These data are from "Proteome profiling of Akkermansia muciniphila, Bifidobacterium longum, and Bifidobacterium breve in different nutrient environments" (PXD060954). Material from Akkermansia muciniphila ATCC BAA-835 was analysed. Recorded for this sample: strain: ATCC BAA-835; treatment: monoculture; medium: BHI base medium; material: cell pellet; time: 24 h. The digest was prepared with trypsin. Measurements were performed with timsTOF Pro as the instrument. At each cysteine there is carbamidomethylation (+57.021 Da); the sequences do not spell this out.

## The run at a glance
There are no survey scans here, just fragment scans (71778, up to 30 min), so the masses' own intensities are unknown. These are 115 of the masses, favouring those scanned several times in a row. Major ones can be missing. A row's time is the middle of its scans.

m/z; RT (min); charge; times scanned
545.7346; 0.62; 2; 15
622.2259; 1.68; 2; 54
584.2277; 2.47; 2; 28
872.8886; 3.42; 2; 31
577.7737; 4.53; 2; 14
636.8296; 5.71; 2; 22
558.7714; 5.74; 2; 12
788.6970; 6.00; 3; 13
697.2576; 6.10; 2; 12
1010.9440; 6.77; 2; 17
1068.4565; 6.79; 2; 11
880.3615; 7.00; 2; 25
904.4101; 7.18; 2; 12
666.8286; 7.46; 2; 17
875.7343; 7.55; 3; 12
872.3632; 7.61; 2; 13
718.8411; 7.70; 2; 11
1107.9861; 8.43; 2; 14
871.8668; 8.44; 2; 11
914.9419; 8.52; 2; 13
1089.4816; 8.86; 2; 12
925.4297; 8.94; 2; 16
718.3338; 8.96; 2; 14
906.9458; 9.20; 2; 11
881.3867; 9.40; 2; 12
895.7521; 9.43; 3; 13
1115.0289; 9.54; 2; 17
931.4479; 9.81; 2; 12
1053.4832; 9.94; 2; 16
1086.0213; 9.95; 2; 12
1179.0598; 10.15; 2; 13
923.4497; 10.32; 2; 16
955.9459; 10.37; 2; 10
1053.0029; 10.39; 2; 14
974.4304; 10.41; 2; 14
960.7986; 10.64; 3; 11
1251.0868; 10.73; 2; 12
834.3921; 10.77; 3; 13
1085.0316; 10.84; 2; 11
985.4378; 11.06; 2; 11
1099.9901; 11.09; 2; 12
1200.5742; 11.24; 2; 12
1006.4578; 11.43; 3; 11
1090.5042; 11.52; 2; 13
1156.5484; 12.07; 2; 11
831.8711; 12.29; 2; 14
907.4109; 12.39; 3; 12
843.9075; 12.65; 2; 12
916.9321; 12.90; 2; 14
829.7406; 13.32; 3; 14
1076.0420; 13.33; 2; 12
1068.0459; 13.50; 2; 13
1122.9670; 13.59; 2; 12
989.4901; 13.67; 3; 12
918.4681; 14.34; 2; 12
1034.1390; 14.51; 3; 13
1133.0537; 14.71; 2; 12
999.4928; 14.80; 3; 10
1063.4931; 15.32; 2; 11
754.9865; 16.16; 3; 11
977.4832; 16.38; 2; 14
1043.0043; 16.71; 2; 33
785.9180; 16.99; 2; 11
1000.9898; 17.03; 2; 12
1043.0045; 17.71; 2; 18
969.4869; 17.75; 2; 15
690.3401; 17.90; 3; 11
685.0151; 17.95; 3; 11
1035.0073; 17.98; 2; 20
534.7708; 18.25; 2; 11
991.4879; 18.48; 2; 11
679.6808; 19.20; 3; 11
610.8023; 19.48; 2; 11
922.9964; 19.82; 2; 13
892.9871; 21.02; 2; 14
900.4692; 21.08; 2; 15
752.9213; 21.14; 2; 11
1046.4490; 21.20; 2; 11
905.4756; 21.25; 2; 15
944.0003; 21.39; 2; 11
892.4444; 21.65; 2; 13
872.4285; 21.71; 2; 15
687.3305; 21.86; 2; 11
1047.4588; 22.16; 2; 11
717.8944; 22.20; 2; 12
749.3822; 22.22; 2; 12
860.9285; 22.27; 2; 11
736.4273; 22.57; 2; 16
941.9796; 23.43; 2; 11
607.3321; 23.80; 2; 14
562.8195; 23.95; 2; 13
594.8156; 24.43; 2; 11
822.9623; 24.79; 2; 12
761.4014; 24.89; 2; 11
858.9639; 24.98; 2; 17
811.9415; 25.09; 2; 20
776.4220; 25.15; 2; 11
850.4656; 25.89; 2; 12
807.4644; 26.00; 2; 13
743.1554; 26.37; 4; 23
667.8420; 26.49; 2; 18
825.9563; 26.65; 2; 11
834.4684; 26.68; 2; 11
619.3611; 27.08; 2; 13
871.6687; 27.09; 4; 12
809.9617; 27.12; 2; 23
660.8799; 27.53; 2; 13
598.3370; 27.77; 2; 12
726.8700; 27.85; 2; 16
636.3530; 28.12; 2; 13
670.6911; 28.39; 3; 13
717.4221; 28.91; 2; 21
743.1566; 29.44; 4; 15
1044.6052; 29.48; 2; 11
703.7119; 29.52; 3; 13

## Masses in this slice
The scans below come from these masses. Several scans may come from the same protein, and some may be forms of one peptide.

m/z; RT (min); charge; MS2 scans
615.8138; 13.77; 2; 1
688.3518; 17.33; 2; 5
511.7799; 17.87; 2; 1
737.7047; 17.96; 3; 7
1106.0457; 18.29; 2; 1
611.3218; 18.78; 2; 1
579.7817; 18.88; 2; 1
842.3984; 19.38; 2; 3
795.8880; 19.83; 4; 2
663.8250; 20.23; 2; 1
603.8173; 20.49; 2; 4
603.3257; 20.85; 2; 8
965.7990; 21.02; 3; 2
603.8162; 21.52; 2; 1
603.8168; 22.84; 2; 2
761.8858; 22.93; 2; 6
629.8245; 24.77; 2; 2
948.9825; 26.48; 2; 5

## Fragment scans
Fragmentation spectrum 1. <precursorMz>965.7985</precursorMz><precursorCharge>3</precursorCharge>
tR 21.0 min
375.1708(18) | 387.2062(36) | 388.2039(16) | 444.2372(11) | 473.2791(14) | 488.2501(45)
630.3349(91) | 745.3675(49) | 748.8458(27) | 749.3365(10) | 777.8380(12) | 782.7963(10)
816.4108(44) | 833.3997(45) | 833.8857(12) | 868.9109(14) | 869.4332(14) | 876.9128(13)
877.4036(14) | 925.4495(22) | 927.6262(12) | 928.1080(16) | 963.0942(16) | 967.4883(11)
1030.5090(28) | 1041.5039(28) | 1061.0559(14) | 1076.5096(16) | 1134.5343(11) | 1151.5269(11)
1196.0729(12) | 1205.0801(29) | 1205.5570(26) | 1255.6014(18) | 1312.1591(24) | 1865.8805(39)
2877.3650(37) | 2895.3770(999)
Peak assignments: 375.1708: int(CLT); 387.2062: b3; 488.2501: b4; 630.3349: y6; 745.3675: y7; 816.4108: y8; 833.3997: b15^2; 876.9128: b16^2; 928.1080: y26^3; 1030.5090: y10; 1196.0729: y23-NH3^2; 1865.8805: b17; 2895.3770: precursor
Plausible peptides:
1) ICLTPEDEGTHELGLSIVDADGTPLDK - 90%

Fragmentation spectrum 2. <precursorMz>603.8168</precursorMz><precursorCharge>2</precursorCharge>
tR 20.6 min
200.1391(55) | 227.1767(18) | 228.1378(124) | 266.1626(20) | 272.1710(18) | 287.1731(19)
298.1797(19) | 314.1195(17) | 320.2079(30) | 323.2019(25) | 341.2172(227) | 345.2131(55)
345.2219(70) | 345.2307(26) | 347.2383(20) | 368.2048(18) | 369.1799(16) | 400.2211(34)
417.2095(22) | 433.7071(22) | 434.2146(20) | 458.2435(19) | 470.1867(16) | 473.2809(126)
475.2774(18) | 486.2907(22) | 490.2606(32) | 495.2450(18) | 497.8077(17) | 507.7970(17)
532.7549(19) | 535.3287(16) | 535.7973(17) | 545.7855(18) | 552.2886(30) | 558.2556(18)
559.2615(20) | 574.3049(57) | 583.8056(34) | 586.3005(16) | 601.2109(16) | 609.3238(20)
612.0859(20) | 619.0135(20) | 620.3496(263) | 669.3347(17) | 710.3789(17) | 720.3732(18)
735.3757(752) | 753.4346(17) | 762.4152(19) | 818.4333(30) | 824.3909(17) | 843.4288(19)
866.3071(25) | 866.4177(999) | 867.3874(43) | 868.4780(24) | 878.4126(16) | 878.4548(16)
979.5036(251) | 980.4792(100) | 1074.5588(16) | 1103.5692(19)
Peak assignments: 200.1391: a2; 227.1767: int(LI); 228.1378: b2; 323.2019: b3-H2O; 341.2172: b3; 345.2219: y3; 433.7071: y7^2; 473.2809: y4; 490.2606: y8^2; 620.3496: y5; 735.3757: y6; 866.4177: y7; 979.5036: y8
Plausible peptides:
1) NLIMN[Deamidated]FQGLR - 99%

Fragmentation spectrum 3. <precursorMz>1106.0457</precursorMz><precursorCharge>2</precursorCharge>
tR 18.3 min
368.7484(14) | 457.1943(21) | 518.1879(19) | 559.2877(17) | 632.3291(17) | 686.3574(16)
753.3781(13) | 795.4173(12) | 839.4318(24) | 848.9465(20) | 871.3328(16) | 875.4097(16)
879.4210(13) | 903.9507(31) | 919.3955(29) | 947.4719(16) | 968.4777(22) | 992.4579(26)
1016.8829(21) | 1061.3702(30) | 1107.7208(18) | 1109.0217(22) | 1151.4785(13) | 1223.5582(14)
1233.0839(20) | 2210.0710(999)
Peak assignments: 559.2877: b5; 632.3291: y6; 903.9507: y17^2; 947.4719: y9
Plausible peptides:
1) FEKPGNYSIDLTVDGELASR - 60%

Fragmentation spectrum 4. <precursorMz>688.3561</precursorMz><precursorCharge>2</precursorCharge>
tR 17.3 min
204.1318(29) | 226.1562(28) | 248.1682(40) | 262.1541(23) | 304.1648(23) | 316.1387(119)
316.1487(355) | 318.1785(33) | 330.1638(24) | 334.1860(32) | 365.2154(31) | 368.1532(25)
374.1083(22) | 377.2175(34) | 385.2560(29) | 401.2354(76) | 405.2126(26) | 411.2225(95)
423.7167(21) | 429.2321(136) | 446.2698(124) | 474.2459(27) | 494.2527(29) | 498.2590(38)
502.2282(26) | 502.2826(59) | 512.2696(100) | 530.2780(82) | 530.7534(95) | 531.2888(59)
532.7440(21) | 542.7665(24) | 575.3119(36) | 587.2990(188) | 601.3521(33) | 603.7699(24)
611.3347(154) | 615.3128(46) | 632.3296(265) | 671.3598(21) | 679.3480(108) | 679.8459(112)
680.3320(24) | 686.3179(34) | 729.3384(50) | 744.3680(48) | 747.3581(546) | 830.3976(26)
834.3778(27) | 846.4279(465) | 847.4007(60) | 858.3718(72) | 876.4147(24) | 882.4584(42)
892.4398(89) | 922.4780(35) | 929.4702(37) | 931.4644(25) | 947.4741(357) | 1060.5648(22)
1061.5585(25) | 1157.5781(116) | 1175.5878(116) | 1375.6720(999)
Peak assignments: 316.1487: b3; 330.1638: int(DLT); 401.2354: a4; 411.2225: b4-H2O; 423.7167: y8^2; 429.2321: b4; 446.2698: y4; 474.2459: y9^2; 502.2826: a5; 512.2696: b5-H2O; 530.2780: b5; 575.3119: y5; 611.3347: b6-H2O; 615.3128: y6-NH3; 632.3296: y6; 679.3480: precursor-H2O^2; 679.8459: precursor-NH3^2; 744.3680: b7; 747.3581: y7; 846.4279: y8; 929.4702: y9-H2O; 947.4741: y9; 1060.5648: y10; 1157.5781: y11-H2O; 1175.5878: y11
Plausible peptides:
1) SIDLTVDGELASR - 99%

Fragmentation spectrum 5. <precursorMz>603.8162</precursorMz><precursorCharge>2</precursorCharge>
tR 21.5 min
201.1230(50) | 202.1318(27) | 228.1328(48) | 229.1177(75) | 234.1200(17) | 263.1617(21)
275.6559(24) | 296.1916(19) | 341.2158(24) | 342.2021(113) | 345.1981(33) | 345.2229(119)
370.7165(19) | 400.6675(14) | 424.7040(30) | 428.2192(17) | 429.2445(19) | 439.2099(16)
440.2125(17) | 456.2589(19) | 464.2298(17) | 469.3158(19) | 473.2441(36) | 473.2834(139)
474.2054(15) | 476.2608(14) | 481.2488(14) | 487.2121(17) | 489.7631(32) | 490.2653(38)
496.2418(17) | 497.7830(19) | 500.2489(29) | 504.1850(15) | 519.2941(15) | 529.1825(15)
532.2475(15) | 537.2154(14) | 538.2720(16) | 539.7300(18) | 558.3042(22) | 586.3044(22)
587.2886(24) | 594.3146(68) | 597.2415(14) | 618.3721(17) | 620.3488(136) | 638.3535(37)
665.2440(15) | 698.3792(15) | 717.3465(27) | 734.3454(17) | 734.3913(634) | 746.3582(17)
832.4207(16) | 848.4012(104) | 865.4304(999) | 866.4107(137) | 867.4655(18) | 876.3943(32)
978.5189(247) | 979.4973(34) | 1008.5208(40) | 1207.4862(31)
Same precursor as scan 2. A modification may sit on another residue here, which would move the fragments between the two sites. Recurring here: scan 2's y3, y4 and y5.
Peak assignments: 201.1230: a2; 229.1177: b2; 342.2021: b3; 345.2229: y3; 424.7040: y7-NH3^2; 456.2589: y4-NH3; 473.2441: b4; 473.2834: y4; 481.2488: y8-NH3^2; 489.7631: y8^2; 490.2653: y8^2 13C; 587.2886: b5; 620.3488: y5; 734.3454: b6; 734.3913: y6; 848.4012: y7-NH3; 865.4304: y7; 978.5189: y8
Plausible peptides:
1) N[Deamidated]LIMNFQGLR - 98%

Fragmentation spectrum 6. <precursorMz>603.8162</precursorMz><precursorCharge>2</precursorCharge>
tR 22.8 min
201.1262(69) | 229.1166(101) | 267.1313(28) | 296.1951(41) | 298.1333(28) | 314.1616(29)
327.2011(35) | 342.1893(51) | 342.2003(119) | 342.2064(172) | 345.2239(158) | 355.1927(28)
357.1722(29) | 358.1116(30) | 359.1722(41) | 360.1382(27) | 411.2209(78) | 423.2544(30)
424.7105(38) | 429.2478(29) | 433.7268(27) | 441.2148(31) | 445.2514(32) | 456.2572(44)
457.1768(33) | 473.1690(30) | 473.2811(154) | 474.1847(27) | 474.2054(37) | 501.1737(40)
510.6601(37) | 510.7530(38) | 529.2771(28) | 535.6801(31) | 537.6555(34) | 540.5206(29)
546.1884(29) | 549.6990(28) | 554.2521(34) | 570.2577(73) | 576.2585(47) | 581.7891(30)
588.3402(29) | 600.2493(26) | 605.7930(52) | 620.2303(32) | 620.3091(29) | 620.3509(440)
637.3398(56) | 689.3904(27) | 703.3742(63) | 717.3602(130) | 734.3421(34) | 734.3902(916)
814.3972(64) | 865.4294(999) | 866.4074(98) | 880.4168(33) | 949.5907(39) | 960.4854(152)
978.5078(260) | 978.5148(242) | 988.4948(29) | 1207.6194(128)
The same precursor as scan 5. Recurring here: that scan's b3, b6, y3, y4, y5, y6, y7 and y8.
Peak assignments: 229.1166: b2; 342.2003: b3; 345.2239: y3; 359.1722: int(IMN); 424.7105: y7-NH3^2; 456.2572: y4-NH3; 473.2811: y4; 570.2577: b5-NH3; 620.3509: y5; 717.3602: y6-NH3; 734.3421: b6; 734.3902: y6; 865.4294: y7; 978.5148: y8
Plausible peptides:
1) N[Deamidated]LIMNFQGLR - 98%

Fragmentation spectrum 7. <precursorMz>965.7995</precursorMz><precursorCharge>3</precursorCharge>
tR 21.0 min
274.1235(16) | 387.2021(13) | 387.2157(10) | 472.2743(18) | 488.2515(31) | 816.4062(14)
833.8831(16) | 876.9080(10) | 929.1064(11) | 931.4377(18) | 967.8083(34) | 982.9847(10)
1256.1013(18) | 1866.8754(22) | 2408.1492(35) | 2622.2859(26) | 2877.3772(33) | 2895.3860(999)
The same precursor as scan 1 and at about the same time. Recurring here: that scan's b3, b4, b16^2 and y8.
Peak assignments: 274.1235: b2; 387.2021: b3; 472.2743: y4; 488.2515: b4; 816.4062: y8; 876.9080: b16^2; 931.4377: y9; 982.9847: b18^2; 2408.1492: y23; 2622.2859: y25; 2895.3860: precursor
Plausible peptides:
1) ICLTPEDEGTHELGLSIVDADGTPLDK - 90%

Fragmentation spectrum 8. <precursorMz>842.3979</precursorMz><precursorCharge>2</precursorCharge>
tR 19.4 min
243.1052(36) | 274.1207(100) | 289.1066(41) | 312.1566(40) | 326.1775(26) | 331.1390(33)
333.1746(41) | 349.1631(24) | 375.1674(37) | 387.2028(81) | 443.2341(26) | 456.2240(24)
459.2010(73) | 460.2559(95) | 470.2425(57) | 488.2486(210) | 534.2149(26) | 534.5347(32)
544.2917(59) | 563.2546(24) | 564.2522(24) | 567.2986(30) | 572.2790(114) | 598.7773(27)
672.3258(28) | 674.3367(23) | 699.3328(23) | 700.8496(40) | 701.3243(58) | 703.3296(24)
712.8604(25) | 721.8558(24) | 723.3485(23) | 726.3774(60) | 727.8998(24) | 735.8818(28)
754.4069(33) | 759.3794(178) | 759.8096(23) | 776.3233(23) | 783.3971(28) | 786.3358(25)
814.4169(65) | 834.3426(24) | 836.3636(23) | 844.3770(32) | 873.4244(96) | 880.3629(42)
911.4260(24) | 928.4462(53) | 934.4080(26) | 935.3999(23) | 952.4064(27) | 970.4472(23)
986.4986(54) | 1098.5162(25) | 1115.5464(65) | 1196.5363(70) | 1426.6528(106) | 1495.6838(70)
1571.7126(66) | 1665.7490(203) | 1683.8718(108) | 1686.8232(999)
Relative to scan 7, the neutral mass is about 1211.60 Da lighter. Shared peaks include scan 7's b2, b3 and b4. Shifted by that mass: that scan's y23 to 1196.5363 (y11 here).
Peak assignments: 274.1207: b2; 387.2028: b3; 460.2559: a4; 470.2425: b4-H2O; 488.2486: b4; 567.2986: b5-H2O; 598.7773: y11^2; 726.3774: y7; 970.4472: y9; 1196.5363: y11; 1495.6838: b13
Plausible peptides:
1) ICLTPEDEGTHELGL - 80%

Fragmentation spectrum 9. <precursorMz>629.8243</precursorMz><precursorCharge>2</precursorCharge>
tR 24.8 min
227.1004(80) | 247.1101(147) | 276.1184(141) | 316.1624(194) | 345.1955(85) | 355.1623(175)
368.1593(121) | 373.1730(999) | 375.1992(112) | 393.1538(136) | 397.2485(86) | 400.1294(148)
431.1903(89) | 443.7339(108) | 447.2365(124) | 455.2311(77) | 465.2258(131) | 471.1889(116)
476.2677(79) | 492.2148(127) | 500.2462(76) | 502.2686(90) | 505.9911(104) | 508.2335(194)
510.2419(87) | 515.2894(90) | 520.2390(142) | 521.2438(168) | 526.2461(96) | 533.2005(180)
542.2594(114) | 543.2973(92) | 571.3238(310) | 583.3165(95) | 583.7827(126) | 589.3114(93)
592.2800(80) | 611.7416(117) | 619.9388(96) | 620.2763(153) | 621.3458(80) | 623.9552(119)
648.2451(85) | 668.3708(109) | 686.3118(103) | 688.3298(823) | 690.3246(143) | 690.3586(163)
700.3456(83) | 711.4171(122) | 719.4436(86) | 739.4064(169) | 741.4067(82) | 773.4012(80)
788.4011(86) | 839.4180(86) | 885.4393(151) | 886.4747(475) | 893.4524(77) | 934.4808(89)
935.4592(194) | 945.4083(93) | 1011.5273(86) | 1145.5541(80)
Peak assignments: 276.1184: y3; 316.1624: int(PAF); 355.1623: y4-H2O; 373.1730: y4; 375.1992: b3; 431.1903: int(FPEG); 455.2311: b4-NH3; 520.2390: y5; 542.2594: int(PAFPE); 571.3238: b5; 668.3708: b6; 688.3298: y7; 711.4171: a7; 739.4064: b7; 886.4747: b8; 1145.5541: y11
Plausible peptides:
1) INFPVPAFPEGA - 99%

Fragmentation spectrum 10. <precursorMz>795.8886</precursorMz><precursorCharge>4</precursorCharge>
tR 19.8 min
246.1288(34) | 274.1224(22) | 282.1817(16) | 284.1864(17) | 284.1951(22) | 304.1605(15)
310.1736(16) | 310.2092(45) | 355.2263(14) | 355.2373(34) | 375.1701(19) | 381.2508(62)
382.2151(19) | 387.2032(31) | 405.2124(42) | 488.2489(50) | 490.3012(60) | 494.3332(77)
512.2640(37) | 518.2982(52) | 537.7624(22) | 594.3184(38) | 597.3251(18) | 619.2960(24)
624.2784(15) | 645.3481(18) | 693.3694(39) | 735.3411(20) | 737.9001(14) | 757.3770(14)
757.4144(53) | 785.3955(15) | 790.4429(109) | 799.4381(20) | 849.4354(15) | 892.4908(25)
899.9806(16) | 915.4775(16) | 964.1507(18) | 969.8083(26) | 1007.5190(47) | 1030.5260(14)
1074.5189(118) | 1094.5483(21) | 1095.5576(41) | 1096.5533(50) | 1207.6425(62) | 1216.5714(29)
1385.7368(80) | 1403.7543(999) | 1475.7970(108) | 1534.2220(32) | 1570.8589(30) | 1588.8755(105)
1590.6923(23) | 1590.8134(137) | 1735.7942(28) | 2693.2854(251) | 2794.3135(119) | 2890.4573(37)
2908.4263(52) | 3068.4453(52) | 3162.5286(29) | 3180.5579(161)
Compared with scan 7, the neutral mass is about 285.15 Da heavier. Recurring here: that scan's b2, b3 and b4. Shifted by that mass: scan 7's y4 to 757.4144 (y6 here), y9 to 1216.5714 (y11 here), y23 to 2693.2854 (y25 here).
Peak assignments: 246.1288: a2; 274.1224: b2; 304.1605: y2; 387.2032: b3; 488.2489: b4; 757.4144: y6; 899.9806: y17^2; 915.4775: y8; 969.8083: y27^3; 1030.5260: y9; 1216.5714: y11; 1534.2220: y28^2; 2693.2854: y25; 2794.3135: y26
Plausible peptides:
1) ICLTPEDEGTHELGLSIVDADGTPLDKER - 90%
Probably co-isolated: LGIAYPEITEMQAR [z=2] - 284.1951: b3; 518.2982: b5; 735.3411: y6; 1074.5189: y9

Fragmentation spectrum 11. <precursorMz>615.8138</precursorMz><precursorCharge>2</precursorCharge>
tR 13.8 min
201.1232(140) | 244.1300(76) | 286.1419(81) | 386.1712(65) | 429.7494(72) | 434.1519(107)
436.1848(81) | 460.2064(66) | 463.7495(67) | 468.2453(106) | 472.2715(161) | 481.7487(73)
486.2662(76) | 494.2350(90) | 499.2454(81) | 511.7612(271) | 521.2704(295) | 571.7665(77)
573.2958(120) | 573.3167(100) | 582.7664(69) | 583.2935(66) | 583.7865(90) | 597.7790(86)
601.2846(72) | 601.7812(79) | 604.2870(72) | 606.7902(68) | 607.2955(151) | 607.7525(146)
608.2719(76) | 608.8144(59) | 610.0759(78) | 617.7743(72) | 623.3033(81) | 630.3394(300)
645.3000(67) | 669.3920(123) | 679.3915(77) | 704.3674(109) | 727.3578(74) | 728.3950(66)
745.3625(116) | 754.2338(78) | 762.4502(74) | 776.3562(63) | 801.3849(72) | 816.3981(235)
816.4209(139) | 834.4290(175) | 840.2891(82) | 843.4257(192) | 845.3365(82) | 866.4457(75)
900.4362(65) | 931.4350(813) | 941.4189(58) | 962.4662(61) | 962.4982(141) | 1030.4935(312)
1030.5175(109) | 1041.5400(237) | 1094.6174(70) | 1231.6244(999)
Against scan 1, this peptide measures about 1664.76 Da lighter. Recurring here: that scan's y6, y7, y8 and y10. Moved by the same mass: scan 1's b17 to 201.1232 (b2 here).
Peak assignments: 201.1232: b2; 244.1300: y2-H2O; 468.2453: b5-H2O; 472.2715: y4; 573.3167: y5; 601.2846: b6; 607.2955: precursor-NH3^2; 630.3394: y6; 727.3578: y7-H2O; 745.3625: y7; 816.3981: y8; 931.4350: y9; 1030.4935: y10
Plausible peptides:
1) SIVDADGTPLDK - 99%

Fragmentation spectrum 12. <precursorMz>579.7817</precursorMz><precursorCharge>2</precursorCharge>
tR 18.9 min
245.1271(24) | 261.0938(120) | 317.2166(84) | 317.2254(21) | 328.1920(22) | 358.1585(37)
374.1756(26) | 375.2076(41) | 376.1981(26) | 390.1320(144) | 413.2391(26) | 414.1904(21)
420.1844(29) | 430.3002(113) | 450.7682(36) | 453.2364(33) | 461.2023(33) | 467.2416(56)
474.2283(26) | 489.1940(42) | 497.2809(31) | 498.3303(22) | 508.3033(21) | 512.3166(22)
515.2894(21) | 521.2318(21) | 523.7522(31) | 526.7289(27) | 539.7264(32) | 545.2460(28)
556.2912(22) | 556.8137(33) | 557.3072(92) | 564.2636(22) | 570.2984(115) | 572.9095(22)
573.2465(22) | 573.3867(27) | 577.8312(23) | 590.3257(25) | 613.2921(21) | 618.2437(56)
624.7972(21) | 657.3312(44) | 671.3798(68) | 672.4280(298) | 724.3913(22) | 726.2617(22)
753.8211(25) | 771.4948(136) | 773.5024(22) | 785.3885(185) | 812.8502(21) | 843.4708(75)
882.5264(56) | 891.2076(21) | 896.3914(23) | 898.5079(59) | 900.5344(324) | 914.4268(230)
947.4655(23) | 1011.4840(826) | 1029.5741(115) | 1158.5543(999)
Peak assignments: 245.1271: b2; 570.2984: y4; 657.3312: y5; 785.3885: y7; 914.4268: y8; 1011.4840: y9; 1158.5543: precursor
Plausible peptides:
1) FPEGASFFTR - 99%

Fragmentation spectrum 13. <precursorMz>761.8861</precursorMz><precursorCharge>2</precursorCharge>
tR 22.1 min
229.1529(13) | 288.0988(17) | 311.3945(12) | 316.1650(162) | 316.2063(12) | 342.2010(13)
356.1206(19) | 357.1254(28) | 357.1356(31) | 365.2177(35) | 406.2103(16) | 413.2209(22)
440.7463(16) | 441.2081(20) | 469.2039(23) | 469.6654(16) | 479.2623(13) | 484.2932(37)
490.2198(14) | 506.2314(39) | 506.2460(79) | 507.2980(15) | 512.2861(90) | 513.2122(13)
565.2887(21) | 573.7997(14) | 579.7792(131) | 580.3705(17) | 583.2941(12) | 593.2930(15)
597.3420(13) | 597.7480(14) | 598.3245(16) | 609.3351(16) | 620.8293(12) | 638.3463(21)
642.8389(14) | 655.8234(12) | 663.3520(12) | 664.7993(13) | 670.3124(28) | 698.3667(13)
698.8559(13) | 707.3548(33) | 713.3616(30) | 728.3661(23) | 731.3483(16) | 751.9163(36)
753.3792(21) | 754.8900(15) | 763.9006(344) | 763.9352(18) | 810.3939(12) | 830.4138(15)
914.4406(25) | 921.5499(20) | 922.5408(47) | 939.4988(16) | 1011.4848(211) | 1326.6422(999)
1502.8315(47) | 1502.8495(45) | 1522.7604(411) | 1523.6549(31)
Compared with scan 12, this peptide measures about 364.21 Da heavier. Shared peaks include that scan's y8 and y9. Shifted by that mass: scan 12's b2 to 609.3351 (b6 here).
Peak assignments: 316.1650: int(PAF); 365.2177: b4; 406.2103: y3-NH3; 484.2932: a5; 506.2460: y9^2; 512.2861: b5; 579.7792: y10^2; 609.3351: b6; 713.3616: y13^2; 728.3661: y6; 753.3792: precursor-NH3^2; 914.4406: y8; 1011.4848: y9; 1326.6422: y12; 1522.7604: precursor
Plausible peptides:
1) PVPAFPEGASFFTR - 85%

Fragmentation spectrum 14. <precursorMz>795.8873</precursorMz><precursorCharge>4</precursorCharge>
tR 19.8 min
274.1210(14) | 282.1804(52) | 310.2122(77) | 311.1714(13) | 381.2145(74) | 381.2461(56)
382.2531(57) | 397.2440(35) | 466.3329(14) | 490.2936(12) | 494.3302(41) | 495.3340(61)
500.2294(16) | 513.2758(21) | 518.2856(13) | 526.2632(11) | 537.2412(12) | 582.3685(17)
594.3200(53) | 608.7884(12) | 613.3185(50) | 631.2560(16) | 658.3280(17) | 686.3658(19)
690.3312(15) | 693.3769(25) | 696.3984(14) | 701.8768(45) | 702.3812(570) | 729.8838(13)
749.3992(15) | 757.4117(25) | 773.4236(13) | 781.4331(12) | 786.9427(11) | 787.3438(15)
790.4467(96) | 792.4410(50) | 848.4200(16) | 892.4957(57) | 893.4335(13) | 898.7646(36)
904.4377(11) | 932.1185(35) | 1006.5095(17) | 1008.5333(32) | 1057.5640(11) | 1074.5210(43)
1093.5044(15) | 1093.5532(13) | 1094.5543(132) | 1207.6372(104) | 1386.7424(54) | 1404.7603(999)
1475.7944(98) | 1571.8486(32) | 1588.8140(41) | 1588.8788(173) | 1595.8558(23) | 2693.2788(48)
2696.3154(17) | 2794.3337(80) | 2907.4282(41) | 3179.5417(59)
The same precursor as scan 10 and at about the same time. The peaks in common include scan 10's b2, y6, y25 and y26.
Peak assignments: 274.1210: b2; 608.7884: y11^2; 658.3280: y12^2; 757.4117: y6; 932.1185: y26^3; 2693.2788: y25; 2794.3337: y26; 2907.4282: y27
Plausible peptides:
1) ICLTPEDEGTHELGLSIVDADGTPLDKER - 60%

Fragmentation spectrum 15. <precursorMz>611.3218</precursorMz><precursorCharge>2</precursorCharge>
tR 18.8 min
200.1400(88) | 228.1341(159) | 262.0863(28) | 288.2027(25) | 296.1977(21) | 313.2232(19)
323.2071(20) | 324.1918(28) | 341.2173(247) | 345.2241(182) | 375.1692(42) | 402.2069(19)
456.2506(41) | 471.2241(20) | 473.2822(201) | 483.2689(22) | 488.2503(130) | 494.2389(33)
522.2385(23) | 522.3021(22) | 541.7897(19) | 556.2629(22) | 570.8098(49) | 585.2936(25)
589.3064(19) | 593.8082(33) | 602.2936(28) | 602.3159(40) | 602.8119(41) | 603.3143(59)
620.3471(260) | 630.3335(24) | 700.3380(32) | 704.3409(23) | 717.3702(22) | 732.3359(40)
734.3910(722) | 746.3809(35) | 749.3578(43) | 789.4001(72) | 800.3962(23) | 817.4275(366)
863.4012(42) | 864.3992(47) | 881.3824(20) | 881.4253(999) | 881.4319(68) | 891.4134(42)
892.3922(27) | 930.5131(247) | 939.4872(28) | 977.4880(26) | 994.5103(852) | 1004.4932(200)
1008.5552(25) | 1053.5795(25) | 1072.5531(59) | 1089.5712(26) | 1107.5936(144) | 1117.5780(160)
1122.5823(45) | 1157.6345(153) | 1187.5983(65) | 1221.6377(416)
Compared with scan 2, the neutral mass is about 15.01 Da heavier. Recurring here: scan 2's b2, b3, y3, y4 and y5. Moved by the same mass: scan 2's y7 to 881.4319, y8 to 994.5103.
Peak assignments: 200.1400: a2; 228.1341: b2; 262.0863: int(M[Oxidation]N); 288.2027: y2; 313.2232: a3; 323.2071: b3-H2O; 324.1918: b3-NH3; 341.2173: b3; 345.2241: y3; 375.1692: int(IM[Oxidation]N); 456.2506: y4-NH3; 471.2241: b4-NH3; 473.2822: y4; 488.2503: b4; 522.2385: int(IM[Oxidation]NF); 602.2936: b5; 602.3159: precursor-H2O^2; 602.8119: precursor-NH3^2; 603.3143: y5-NH3; 620.3471: y5; 717.3702: y6-NH3; 732.3359: b6-NH3; 734.3910: y6; 749.3578: b6; 817.4275: y7-CH4SO; 864.3992: y7-NH3; 881.4319: y7; 930.5131: y8-CH4SO; 977.4880: y8-NH3; 994.5103: y8; 1107.5936: y9; 1221.6377: precursor
Plausible peptides:
1) NLIM[Oxidation]NFQGLR - 99%

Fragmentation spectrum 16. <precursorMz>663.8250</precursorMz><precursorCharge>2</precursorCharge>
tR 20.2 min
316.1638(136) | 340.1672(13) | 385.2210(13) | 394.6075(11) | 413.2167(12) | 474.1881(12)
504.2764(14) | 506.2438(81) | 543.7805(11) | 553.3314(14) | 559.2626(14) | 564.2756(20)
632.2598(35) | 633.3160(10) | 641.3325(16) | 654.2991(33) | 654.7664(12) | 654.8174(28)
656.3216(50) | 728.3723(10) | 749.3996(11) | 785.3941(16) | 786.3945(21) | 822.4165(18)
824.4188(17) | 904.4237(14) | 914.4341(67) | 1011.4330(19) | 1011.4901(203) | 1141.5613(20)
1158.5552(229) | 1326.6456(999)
Relative to scan 12, this peptide measures about 168.09 Da heavier. The peaks in common include that scan's y7, y8 and y9. Shifted by that mass: that scan's b2 to 413.2167 (b4 here).
Peak assignments: 316.1638: b3; 385.2210: a4; 413.2167: b4; 506.2438: y9^2; 654.8174: precursor-H2O^2; 728.3723: y6; 785.3941: y7; 904.4237: b9; 914.4341: y8; 1011.4901: y9; 1158.5552: y10; 1326.6456: precursor
Plausible peptides:
1) PAFPEGASFFTR - 99%

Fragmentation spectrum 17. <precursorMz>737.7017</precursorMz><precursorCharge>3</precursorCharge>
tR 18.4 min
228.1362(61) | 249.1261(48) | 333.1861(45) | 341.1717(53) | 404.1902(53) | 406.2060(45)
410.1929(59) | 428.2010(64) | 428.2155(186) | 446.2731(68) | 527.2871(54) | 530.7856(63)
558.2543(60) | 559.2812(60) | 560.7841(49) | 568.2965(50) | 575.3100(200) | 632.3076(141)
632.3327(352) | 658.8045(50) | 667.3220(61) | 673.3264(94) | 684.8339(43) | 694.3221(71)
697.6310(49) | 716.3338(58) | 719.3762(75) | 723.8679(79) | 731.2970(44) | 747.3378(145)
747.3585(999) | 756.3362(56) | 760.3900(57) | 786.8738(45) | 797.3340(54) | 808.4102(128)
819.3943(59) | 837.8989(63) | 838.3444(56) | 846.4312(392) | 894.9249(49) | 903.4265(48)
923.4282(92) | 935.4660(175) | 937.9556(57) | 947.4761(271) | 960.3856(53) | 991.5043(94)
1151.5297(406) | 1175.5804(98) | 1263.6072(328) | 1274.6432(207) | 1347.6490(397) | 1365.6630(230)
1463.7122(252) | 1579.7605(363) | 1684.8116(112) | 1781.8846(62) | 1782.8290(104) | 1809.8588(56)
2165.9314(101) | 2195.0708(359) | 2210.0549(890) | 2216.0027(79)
Relative to scan 4, the neutral mass is about 835.39 Da heavier. The peaks in common include scan 4's y4, y5, y6, y7, y8, y9 and y11. Shifted by that mass: that scan's b3 to 1151.5297 (b10 here), b5 to 1365.6630 (b12 here), b7 to 1579.7605 (b14 here).
Peak assignments: 249.1261: a2; 333.1861: y3; 410.1929: b7-NH3^2; 446.2731: y4; 530.7856: y10^2; 559.2812: b5; 575.3100: y5; 632.3327: y6; 673.3264: b6; 723.8679: b13-H2O^2; 747.3585: y7; 846.4312: y8; 894.9249: y17-H2O^2; 923.4282: b8; 947.4761: y9; 1151.5297: b10; 1175.5804: y11; 1347.6490: b12-H2O; 1365.6630: b12; 1579.7605: b14
Plausible peptides:
1) FEKPGNYSIDLTVDGELASR - 99%

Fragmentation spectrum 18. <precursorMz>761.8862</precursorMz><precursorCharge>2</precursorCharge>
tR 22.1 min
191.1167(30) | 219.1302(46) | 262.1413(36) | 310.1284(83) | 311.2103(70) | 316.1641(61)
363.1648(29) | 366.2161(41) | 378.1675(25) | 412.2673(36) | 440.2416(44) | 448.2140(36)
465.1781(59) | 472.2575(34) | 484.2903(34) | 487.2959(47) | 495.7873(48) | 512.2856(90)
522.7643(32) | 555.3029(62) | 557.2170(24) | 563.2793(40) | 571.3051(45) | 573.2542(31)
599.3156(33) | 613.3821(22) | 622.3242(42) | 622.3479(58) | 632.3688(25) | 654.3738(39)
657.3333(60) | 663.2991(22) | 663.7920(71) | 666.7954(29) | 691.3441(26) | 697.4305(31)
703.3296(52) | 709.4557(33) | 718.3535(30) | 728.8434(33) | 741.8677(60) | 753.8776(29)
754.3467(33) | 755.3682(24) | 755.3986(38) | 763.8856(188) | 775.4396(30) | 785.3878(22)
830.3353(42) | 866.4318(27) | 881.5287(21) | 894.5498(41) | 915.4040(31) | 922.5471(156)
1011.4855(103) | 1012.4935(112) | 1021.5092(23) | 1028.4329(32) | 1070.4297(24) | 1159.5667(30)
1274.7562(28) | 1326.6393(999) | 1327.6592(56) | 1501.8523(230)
Peak assignments: no ion series assigned
Plausible peptides: unidentified

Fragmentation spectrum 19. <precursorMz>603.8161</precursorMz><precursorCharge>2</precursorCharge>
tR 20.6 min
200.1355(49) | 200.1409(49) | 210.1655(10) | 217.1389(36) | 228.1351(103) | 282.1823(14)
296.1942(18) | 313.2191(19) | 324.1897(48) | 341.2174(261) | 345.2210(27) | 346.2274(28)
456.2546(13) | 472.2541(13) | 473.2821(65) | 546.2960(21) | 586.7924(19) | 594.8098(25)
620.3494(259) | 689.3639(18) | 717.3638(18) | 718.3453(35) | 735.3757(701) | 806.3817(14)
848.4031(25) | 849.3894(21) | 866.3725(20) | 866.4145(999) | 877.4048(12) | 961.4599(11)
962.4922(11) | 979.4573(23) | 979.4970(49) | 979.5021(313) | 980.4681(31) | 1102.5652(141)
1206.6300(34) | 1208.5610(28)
The same precursor as scan 5. A modification may sit on another residue here, which would move the fragments between the two sites. Shared peaks include that scan's y3, y4 and y5.
Peak assignments: 200.1409: a2; 228.1351: b2; 313.2191: a3; 324.1897: b3-NH3; 341.2174: b3; 345.2210: y3; 456.2546: y4-NH3; 472.2541: b4; 473.2821: y4; 594.8098: precursor-H2O^2; 620.3494: y5; 718.3453: y6-NH3; 735.3757: y6; 849.3894: y7-NH3; 866.4145: y7; 979.5021: y8; 1206.6300: precursor
Plausible peptides:
1) NLIMN[Deamidated]FQGLR - 99%

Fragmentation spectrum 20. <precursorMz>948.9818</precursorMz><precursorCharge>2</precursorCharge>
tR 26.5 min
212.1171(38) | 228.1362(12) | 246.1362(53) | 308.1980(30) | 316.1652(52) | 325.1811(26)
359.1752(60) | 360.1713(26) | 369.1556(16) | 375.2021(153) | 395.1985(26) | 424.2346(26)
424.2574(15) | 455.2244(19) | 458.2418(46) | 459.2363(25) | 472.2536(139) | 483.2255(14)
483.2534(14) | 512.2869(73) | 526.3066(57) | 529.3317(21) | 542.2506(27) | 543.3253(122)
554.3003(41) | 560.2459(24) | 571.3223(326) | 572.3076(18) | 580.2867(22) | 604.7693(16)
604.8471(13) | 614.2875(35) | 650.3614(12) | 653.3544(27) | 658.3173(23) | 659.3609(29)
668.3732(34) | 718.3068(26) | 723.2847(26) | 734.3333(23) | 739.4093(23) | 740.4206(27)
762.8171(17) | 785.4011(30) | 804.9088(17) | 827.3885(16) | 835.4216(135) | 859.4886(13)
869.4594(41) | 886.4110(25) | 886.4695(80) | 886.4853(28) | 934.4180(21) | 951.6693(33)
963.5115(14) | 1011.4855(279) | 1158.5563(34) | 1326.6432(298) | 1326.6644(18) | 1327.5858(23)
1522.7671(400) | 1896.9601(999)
Relative to scan 13, this peptide measures about 374.19 Da heavier. Shared peaks include scan 13's y9 and y12. Shifted by that mass: that scan's b4 to 739.4093 (b7 here), b5 to 886.4853 (b8 here).
Peak assignments: 228.1362: b2; 316.1652: int(PAF); 375.2021: b3; 455.2244: b4-NH3; 458.2418: int(NFPV); 472.2536: b4; 483.2255: int(SFFT); 512.2869: int(PVPAF); 543.3253: a5; 554.3003: b5-NH3; 571.3223: b5; 650.3614: b6-H2O; 668.3732: b6; 739.4093: b7; 785.4011: y7; 835.4216: y15^2; 869.4594: b8-NH3; 886.4853: b8; 1011.4855: y9; 1158.5563: y10; 1326.6432: y12; 1522.7671: y14; 1896.9601: precursor
Plausible peptides:
1) INFPVPAFPEGASFFTR - 99%

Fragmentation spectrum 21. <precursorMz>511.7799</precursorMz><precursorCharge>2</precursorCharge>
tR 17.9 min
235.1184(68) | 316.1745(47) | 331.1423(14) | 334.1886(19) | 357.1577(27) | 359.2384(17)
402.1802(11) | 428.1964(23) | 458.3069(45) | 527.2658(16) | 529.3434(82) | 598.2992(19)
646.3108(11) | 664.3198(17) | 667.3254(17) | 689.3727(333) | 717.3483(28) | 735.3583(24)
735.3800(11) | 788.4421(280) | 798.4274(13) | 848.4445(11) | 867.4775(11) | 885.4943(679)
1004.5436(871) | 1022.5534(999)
Peak assignments: 235.1184: b2; 316.1745: b3-H2O; 331.1423: int(VCA); 334.1886: b3; 357.1577: int(PVC); 359.2384: y3; 402.1802: int(CAVA); 428.1964: int(PVCA); 458.3069: y4; 527.2658: int(PVCAV); 529.3434: y5; 598.2992: int(PVCAVA); 646.3108: b6-H2O; 664.3198: b6; 689.3727: y6; 717.3483: b7-H2O; 735.3583: b7; 788.4421: y7; 848.4445: b8; 885.4943: y8; 1022.5534: precursor
Plausible peptides:
1) HPVCAVALR - 99%

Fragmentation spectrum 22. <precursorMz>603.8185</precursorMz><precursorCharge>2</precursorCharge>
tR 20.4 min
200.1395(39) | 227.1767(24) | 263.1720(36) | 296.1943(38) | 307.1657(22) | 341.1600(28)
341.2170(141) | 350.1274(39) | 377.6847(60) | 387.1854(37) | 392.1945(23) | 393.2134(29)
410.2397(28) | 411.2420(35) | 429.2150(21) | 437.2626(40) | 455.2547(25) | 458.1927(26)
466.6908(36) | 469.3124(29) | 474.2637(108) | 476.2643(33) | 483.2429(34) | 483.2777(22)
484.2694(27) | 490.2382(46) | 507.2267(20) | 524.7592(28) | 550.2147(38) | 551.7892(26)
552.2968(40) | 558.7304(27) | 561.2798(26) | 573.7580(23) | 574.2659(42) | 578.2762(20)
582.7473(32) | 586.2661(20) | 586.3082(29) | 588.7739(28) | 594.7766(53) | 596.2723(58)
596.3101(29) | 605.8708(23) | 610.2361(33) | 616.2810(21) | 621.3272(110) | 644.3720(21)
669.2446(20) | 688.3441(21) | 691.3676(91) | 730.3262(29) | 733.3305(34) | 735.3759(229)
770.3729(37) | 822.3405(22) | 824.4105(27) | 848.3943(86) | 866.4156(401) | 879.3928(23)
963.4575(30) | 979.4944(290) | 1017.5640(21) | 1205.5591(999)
Same precursor as scan 2 and at about the same time. A modification may sit on another residue here, which would move the fragments between the two sites. The peaks in common include scan 2's b3, y6, y7 and y8.
Peak assignments: 200.1395: a2; 341.2170: b3; 474.2637: y4; 586.3082: b5; 621.3272: y5; 735.3759: y6; 866.4156: y7; 979.4944: y8
Plausible peptides:
1) NLIMNFQ[Deamidated]GLR - 95%

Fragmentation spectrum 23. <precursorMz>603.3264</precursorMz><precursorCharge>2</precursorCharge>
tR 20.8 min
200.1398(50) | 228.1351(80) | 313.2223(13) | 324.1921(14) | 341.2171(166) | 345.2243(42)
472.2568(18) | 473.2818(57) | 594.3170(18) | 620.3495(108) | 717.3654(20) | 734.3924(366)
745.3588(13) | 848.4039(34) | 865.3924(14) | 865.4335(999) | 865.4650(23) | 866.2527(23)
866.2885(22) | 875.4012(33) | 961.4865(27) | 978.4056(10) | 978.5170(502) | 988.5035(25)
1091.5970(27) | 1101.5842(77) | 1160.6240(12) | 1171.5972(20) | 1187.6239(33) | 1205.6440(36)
Relative to scan 19, the neutral mass is about 0.98 Da lighter. Recurring here: scan 19's b2, b3, b4, y3, y4 and y5. Moved by the same mass: scan 19's y6 to 734.3924, y7 to 865.4335, y8 to 978.5170.
Peak assignments: 200.1398: a2; 228.1351: b2; 313.2223: a3; 324.1921: b3-NH3; 341.2171: b3; 345.2243: y3; 472.2568: b4; 473.2818: y4; 594.3170: precursor-H2O^2; 620.3495: y5; 717.3654: y6-NH3; 734.3924: y6; 848.4039: y7-NH3; 865.4335: y7; 961.4865: y8-NH3; 978.5170: y8; 1091.5970: y9; 1205.6440: precursor
Plausible peptides:
1) NLIMNFQGLR - 99%

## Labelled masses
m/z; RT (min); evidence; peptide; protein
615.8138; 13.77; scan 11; SIVDADGTPLDK; Uncharacterized protein (B2UMZ5)
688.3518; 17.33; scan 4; SIDLTVDGELASR; Uncharacterized protein (B2UMZ5)
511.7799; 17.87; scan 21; HPVCAVALR; Uncharacterized protein (B2UMZ5)
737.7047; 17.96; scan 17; FEKPGNYSIDLTVDGELASR; Uncharacterized protein (B2UMZ5)
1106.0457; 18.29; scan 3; FEKPGNYSIDLTVDGELASR (uncertain); Uncharacterized protein (B2UMZ5), if the peptide is right
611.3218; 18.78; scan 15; NLIM[Oxidation]NFQGLR; Uncharacterized protein (B2UMZ5)
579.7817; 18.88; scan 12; FPEGASFFTR; Uncharacterized protein (B2UMZ5)
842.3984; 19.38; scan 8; ICLTPEDEGTHELGL (uncertain); Uncharacterized protein (B2UMZ5), if the peptide is right
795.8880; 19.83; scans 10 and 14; ICLTPEDEGTHELGLSIVDADGTPLDKER; Uncharacterized protein (B2UMZ5)
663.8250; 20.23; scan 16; PAFPEGASFFTR; Uncharacterized protein (B2UMZ5)
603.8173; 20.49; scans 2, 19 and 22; NLIMN[Deamidated]FQGLR; Uncharacterized protein (B2UMZ5)
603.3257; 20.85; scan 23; NLIMNFQGLR; Uncharacterized protein (B2UMZ5)
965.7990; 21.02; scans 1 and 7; ICLTPEDEGTHELGLSIVDADGTPLDK; Uncharacterized protein (B2UMZ5)
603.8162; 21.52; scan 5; N[Deamidated]LIMNFQGLR; Uncharacterized protein (B2UMZ5)
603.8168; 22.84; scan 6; N[Deamidated]LIMNFQGLR; Uncharacterized protein (B2UMZ5)
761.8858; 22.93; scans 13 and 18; PVPAFPEGASFFTR; Uncharacterized protein (B2UMZ5)
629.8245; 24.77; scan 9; INFPVPAFPEGA; Uncharacterized protein (B2UMZ5)
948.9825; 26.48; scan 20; INFPVPAFPEGASFFTR; Uncharacterized protein (B2UMZ5)

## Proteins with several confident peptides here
- Scans 1, 2, 4, 5, 6, 7, 9, 10, 11, 12, 13, 15, 16, 17, 19, 20, 21, 22 and 23: 12 peptides of Uncharacterized protein (Amuc_0362, B2UMZ5). These scans cover residues 37-74 and 79-125 of its 140 residues. Scans 3, 8 and 14 may belong here too.